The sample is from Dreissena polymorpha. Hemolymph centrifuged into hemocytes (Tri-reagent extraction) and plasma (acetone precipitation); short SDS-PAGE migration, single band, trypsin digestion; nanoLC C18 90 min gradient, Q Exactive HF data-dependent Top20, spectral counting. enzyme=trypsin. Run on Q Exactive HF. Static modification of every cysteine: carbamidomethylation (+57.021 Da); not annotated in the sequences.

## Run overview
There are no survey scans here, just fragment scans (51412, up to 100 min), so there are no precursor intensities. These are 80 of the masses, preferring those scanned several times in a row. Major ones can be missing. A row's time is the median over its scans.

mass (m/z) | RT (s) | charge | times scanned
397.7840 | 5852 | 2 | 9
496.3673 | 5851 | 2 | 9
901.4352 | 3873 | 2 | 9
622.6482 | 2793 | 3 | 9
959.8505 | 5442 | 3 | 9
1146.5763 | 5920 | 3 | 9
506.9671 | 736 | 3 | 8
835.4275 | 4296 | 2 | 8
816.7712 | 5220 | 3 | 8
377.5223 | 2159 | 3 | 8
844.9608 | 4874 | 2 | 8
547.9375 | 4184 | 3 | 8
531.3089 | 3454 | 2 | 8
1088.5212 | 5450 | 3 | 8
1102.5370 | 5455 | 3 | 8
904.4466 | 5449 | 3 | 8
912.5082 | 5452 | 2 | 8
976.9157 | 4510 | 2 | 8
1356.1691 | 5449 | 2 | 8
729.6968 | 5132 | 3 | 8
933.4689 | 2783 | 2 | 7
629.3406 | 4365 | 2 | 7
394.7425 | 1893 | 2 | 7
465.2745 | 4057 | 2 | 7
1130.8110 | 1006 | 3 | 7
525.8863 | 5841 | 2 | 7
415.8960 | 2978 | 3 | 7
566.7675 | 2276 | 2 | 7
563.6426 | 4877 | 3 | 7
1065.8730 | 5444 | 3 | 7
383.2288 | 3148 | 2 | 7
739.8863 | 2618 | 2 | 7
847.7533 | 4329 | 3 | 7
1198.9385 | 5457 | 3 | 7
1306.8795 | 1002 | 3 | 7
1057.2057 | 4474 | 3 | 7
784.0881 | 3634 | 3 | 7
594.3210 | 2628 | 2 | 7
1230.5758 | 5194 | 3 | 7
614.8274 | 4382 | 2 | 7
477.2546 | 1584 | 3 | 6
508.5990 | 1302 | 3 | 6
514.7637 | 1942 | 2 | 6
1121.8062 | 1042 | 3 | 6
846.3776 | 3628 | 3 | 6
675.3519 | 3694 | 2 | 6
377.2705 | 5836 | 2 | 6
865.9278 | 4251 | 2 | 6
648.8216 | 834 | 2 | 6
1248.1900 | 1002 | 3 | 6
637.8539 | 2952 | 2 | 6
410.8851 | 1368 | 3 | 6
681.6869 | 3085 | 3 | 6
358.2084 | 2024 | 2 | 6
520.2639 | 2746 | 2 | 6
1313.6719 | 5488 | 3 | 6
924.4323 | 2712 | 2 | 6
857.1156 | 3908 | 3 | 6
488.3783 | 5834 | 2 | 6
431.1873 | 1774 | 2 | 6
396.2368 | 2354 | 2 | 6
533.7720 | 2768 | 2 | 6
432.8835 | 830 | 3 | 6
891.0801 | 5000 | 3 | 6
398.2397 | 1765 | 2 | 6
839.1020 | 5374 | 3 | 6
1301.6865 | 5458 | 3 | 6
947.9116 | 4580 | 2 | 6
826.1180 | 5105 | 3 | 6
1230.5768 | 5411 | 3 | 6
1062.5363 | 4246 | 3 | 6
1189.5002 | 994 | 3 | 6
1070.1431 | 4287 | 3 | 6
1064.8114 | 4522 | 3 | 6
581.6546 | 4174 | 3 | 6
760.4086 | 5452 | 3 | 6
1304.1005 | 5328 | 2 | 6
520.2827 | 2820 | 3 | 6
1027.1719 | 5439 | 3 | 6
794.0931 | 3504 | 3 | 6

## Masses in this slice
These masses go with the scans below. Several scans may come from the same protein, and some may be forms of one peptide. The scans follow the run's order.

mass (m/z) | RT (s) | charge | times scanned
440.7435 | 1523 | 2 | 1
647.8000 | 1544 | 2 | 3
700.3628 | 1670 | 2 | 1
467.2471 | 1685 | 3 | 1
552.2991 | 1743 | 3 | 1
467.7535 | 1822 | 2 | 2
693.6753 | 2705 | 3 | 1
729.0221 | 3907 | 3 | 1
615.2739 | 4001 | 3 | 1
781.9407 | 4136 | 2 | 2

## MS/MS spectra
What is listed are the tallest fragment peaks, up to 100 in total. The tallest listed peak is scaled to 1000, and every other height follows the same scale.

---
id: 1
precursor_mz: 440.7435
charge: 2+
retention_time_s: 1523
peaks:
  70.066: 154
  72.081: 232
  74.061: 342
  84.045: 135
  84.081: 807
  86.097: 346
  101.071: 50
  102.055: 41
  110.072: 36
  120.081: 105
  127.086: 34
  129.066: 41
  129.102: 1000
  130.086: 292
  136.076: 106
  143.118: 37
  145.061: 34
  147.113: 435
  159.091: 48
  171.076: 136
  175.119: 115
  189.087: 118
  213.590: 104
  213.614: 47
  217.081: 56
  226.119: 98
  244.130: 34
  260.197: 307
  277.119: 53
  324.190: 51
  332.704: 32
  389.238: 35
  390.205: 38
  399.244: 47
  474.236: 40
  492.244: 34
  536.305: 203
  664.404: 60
Proposed peptide: TDKFELK - 0.99
Protein: Calnexin (DPMN_073449, A0A9D4HD71)
Annotation: 129.102 (y1-H2O); 84.081 (immonium K-NH3); 147.113 (y1); 86.097 (immonium L/I); 74.061 (a1); 260.197 (y2); 130.086 (y1-NH3); 536.305 (y4); 84.045 (immonium E-H2O); 189.087 (a2); 120.081 (immonium F); 664.404 (y5); 217.081 (b2); 277.119 (internal-FE); 324.190 (y5-NH3++); 102.055 (immonium E); 474.236 (b4-H2O); 389.238 (y3); 492.244 (b4); 244.130 (internal-DK); 332.704 (y5++)

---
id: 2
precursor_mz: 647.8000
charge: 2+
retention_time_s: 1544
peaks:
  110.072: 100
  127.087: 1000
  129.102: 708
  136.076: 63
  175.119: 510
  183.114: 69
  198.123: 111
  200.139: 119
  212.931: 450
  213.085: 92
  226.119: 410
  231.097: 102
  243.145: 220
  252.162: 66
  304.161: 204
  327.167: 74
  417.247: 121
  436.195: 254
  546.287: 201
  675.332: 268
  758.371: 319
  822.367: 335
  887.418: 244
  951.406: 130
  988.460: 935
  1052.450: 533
Proposed peptide: no reliable match

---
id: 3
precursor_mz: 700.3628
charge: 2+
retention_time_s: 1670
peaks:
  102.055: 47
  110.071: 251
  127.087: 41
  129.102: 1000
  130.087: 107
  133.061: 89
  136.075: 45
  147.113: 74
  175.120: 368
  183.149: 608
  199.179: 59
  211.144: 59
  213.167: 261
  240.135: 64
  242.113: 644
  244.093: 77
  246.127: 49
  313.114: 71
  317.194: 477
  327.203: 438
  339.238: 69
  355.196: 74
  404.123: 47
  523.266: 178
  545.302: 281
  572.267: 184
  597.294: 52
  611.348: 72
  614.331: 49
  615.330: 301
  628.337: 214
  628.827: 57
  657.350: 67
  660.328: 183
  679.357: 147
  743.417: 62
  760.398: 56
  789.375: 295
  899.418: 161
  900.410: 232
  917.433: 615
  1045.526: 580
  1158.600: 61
Proposed peptide: SGPIKQEDLDAAR - 0.99
Protein: Calnexin (DPMN_073449, A0A9D4HD71)
Annotation: 242.113 (b3); 917.433 (y8); 183.149 (internal-PI-CO); 1045.526 (y9); 317.194 (y3); 327.203 (a4); 175.120 (y1); 789.375 (y7); 545.302 (y5); 900.410 (y8-NH3); 628.337 (y11++); 660.328 (y6); 523.266 (y9++); 899.418 (y8-H2O); 355.196 (b4); 611.348 (b6); 339.238 (internal-PIK); 1158.600 (y10); 211.144 (internal-PI); 102.055 (immonium E)

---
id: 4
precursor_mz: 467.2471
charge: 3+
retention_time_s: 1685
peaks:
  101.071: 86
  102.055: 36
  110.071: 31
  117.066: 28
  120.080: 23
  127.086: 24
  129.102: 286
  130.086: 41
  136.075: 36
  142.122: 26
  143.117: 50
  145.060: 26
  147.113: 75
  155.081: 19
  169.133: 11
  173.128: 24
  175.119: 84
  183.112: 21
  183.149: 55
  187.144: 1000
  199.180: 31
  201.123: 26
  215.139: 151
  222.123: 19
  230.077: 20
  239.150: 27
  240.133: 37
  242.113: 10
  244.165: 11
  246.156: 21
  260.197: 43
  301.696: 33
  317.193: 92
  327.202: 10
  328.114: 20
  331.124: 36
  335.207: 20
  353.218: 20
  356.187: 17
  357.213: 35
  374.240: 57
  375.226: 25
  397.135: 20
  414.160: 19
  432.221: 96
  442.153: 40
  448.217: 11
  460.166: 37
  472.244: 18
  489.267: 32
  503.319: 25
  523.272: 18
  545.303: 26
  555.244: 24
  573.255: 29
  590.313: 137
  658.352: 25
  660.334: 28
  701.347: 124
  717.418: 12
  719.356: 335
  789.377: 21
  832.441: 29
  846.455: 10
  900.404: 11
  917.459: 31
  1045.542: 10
Same neutral mass as scan 3, at another charge and at about the same time. The peaks in common include scan 3's b3, y1, y3, y5, y6, y7, y9 and y9++.
Proposed peptide: SGPIKQEDLDAAR - 0.90
Protein: Calnexin (DPMN_073449, A0A9D4HD71)
Annotation: 432.221 (y4); 317.193 (y3); 101.071 (immonium Q); 175.119 (y1); 102.055 (immonium E); 660.334 (y6); 117.066 (a2); 545.303 (y5); 145.060 (b2); 789.377 (y7); 246.156 (y2); 523.272 (y9++); 900.404 (y8-NH3); 1045.542 (y9); 242.113 (b3)

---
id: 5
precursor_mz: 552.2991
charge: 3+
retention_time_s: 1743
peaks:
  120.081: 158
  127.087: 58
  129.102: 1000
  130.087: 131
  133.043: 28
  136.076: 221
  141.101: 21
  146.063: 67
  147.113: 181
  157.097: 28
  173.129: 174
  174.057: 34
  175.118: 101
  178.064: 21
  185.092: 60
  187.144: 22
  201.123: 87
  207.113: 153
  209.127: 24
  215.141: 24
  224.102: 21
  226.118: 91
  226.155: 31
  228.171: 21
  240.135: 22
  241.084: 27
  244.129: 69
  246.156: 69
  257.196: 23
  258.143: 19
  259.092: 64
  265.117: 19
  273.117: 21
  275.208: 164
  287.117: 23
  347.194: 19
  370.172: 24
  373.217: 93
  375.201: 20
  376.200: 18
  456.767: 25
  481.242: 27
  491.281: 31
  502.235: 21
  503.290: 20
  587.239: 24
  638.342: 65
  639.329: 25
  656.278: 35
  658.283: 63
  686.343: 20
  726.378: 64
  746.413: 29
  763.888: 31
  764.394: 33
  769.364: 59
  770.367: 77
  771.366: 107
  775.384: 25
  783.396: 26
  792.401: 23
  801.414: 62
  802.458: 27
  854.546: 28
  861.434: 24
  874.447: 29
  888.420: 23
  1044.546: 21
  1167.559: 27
Proposed peptide: KPSANLDKYFTDKK - 0.99
Protein: Calnexin (DPMN_073449, A0A9D4HD71)
Annotation: 129.102 (y1-H2O); 136.076 (immonium Y); 147.113 (y1); 275.208 (y2); 120.081 (immonium F); 130.087 (y1-NH3); 726.378 (b7); 801.414 (y6); 764.394 (y13++ iso1); 763.888 (y13++); 226.155 (b2); 491.281 (y4); 157.097 (b3++); 481.242 (b5-NH3); 783.396 (y6-H2O); 209.127 (b2-NH3); 370.172 (internal-PSAN); 257.196 (y2-H2O); 273.117 (internal-SAN)

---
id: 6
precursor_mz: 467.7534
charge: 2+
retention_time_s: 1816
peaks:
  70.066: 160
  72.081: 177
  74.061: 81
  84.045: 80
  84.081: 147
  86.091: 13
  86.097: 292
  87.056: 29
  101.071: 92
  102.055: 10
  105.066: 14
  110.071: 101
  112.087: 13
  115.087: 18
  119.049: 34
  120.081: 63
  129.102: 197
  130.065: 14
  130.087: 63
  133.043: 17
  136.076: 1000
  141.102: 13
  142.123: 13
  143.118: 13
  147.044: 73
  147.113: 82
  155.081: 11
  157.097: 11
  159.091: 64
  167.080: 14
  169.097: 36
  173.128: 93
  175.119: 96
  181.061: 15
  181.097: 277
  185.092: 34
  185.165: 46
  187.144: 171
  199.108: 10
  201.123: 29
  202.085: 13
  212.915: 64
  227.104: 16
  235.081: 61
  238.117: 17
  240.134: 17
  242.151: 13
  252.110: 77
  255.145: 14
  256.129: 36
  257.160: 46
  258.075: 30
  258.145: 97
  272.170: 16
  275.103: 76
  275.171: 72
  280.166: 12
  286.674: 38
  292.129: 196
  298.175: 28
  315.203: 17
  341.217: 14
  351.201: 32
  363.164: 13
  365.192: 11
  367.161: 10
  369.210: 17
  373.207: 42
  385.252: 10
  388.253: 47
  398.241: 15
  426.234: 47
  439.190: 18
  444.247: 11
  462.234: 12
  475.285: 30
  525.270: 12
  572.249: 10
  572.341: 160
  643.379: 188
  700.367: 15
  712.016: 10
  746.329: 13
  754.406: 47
Proposed peptide: YQAPSLQK - 0.99
Protein: Calnexin (DPMN_073449, A0A9D4HD71)
Annotation: 136.076 (immonium Y); 86.097 (immonium L/I); 129.102 (y1-H2O); 292.129 (b2); 643.379 (y6); 70.066 (immonium P); 572.341 (y5); 84.081 (immonium K-NH3); 258.145 (y2-NH3); 173.128 (internal-SL-CO); 101.071 (immonium Q); 147.113 (y1); 84.045 (immonium Q-NH3); 275.103 (b2-NH3); 275.171 (y2); 130.087 (y1-NH3); 426.234 (internal-PSLQ); 388.253 (y3); 754.406 (y7-NH3); 257.160 (y2-H2O); 286.674 (y5++); 256.129 (internal-APS); 169.097 (internal-AP); 185.092 (internal-PS); 475.285 (y4); 201.123 (internal-SL); 298.175 (internal-PSL); 238.117 (internal-APS-H2O); 369.210 (internal-APSL); 167.080 (internal-PS-H2O); 363.164 (b3); 242.151 (internal-LQ); 141.102 (internal-AP-CO); 280.166 (internal-PSL-H2O); 157.097 (internal-PS-CO)

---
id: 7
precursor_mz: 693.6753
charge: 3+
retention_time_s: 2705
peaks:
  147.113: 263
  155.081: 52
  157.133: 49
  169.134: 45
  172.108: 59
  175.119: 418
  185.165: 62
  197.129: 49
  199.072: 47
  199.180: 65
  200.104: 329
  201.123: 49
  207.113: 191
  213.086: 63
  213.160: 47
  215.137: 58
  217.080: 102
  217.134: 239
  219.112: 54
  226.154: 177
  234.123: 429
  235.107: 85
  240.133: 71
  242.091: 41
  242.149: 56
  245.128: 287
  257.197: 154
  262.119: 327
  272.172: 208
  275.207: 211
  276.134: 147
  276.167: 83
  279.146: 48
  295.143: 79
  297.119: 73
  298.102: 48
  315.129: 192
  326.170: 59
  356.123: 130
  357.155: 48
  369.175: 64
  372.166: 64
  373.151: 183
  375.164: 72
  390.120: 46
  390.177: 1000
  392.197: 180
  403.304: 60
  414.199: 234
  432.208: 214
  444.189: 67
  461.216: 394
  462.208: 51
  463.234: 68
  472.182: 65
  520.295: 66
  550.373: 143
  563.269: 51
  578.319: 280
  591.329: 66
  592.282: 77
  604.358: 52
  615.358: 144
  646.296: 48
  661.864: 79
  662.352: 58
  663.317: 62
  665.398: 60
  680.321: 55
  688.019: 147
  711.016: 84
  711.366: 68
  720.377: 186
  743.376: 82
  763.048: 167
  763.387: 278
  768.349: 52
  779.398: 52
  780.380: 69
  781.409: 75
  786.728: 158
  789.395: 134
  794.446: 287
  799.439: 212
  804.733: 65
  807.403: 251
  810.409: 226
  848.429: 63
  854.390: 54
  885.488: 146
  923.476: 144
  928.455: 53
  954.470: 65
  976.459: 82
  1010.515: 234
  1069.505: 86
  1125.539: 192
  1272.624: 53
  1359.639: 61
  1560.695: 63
Proposed peptide: KPFFAESFDSEEDFKKK - 0.99
Protein: Calnexin (DPMN_073449, A0A9D4HD71)
Annotation: 794.446 (y6); 147.113 (y1); 807.403 (b7); 1010.515 (y8); 275.207 (y2); 1125.539 (y9); 720.377 (b6); 392.197 (internal-PFF); 226.154 (b2); 257.197 (y2-H2O); 923.476 (y7); 550.373 (y4); 789.395 (b7-H2O); 1069.505 (b9); 463.234 (internal-PFFA); 520.295 (b4); 591.329 (b5); 954.470 (b8); 1359.639 (y11); 665.398 (y5); 403.304 (y3); 680.321 (y11++); 1272.624 (y10); 563.269 (y9++)

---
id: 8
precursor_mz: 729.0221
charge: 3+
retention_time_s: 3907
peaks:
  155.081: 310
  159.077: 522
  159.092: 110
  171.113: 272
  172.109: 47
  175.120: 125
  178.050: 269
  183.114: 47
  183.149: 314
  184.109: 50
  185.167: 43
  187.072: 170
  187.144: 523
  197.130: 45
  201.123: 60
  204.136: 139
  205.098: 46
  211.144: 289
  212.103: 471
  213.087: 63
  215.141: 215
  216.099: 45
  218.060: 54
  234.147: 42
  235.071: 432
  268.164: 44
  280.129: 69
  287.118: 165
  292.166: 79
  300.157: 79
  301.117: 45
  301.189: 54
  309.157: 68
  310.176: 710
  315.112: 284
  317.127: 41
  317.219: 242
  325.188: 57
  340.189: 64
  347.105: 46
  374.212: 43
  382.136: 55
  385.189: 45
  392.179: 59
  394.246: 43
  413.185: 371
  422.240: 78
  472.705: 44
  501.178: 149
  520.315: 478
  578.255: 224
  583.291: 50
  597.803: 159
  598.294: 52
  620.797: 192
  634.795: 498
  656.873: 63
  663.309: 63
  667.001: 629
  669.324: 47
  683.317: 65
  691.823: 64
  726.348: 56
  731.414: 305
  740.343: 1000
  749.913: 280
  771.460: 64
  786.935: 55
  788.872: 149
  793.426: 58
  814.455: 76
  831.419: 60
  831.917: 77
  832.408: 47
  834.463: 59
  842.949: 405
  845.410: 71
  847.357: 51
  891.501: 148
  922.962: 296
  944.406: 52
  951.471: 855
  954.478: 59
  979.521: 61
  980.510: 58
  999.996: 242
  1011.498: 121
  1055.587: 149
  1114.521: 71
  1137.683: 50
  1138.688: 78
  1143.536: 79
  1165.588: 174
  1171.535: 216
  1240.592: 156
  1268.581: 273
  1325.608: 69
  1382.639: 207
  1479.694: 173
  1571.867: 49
Proposed peptide: DAPGCGEWTRPNIPNPLYK - 0.99
Protein: Calnexin (DPMN_073449, A0A9D4HD71)
Annotation: 951.471 (y16++); 310.176 (y2); 667.001 (y17+++); 159.077 (a2); 520.315 (y4); 842.949 (y14++); 731.414 (y6); 922.962 (y15++); 315.112 (internal-PGC); 749.913 (y12++); 999.996 (y17++); 187.072 (b2); 1055.587 (y9); 501.178 (b5); 159.092 (immonium W); 292.166 (y2-H2O); 422.240 (internal-PNIP); 309.157 (internal-PNP); 656.873 (y11++); 325.188 (internal-PNI); 347.105 (internal-CGE)

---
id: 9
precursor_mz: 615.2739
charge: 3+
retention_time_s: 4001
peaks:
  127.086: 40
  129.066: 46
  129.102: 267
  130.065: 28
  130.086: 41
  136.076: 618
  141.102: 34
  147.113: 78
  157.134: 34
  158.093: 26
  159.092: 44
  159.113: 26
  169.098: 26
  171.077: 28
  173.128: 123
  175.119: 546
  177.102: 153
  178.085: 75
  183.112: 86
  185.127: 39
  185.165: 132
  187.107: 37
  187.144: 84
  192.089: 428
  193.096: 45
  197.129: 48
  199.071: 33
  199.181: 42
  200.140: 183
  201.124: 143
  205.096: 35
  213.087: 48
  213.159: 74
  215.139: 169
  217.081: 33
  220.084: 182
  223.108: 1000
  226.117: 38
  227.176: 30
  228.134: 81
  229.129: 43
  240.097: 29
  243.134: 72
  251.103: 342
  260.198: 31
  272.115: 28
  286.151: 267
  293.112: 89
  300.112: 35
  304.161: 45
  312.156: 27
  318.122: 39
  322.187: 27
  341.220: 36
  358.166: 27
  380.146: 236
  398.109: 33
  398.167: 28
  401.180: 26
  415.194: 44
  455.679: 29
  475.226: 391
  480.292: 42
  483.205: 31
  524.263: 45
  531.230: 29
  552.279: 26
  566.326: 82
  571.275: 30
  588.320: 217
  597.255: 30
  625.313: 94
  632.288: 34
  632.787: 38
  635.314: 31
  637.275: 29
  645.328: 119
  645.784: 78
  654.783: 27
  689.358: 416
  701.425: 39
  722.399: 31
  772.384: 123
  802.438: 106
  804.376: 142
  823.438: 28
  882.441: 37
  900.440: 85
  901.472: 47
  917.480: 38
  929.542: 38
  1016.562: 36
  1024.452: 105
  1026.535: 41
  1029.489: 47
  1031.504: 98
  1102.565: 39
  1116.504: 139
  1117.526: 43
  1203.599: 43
Proposed peptide: no peptide assigned

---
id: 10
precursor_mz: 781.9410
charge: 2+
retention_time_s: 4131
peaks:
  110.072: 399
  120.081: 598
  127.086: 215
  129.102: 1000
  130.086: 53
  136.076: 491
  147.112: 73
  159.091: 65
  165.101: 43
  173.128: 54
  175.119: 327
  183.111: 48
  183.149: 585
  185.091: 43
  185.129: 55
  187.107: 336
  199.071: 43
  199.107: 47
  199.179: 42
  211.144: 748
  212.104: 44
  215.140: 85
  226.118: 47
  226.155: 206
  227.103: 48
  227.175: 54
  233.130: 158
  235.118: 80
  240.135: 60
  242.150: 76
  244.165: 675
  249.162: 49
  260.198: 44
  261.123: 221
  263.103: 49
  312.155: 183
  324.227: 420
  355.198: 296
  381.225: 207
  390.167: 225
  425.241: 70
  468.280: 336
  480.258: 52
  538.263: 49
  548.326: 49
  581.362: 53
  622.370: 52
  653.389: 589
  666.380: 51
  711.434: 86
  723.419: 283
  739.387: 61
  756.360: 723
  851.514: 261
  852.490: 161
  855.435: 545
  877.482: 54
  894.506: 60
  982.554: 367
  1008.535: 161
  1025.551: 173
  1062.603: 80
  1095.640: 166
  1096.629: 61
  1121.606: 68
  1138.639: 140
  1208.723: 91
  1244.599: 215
Proposed peptide: unassigned

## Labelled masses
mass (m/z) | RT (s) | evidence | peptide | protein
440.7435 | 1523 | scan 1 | TDKFELK | Calnexin (A0A9D4HD71)
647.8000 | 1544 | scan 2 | no label | -
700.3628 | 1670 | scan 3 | SGPIKQEDLDAAR | Calnexin (A0A9D4HD71)
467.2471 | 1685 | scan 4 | SGPIKQEDLDAAR | Calnexin (A0A9D4HD71)
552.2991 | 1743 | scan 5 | KPSANLDKYFTDKK | Calnexin (A0A9D4HD71)
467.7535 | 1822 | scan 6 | YQAPSLQK | Calnexin (A0A9D4HD71)
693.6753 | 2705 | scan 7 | KPFFAESFDSEEDFKKK | Calnexin (A0A9D4HD71)
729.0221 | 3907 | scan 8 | DAPGCGEWTRPNIPNPLYK | Calnexin (A0A9D4HD71)
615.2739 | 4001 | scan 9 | no label | -
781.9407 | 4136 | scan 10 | no label | -

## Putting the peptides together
- Scans 1, 3, 4, 5, 6, 7 and 8: 6 peptides of Calnexin (DPMN_073449, A0A9D4HD71). These scans cover residues 52-76, 165-171, 215-228, 356-374 and 501-513 of its 604 residues.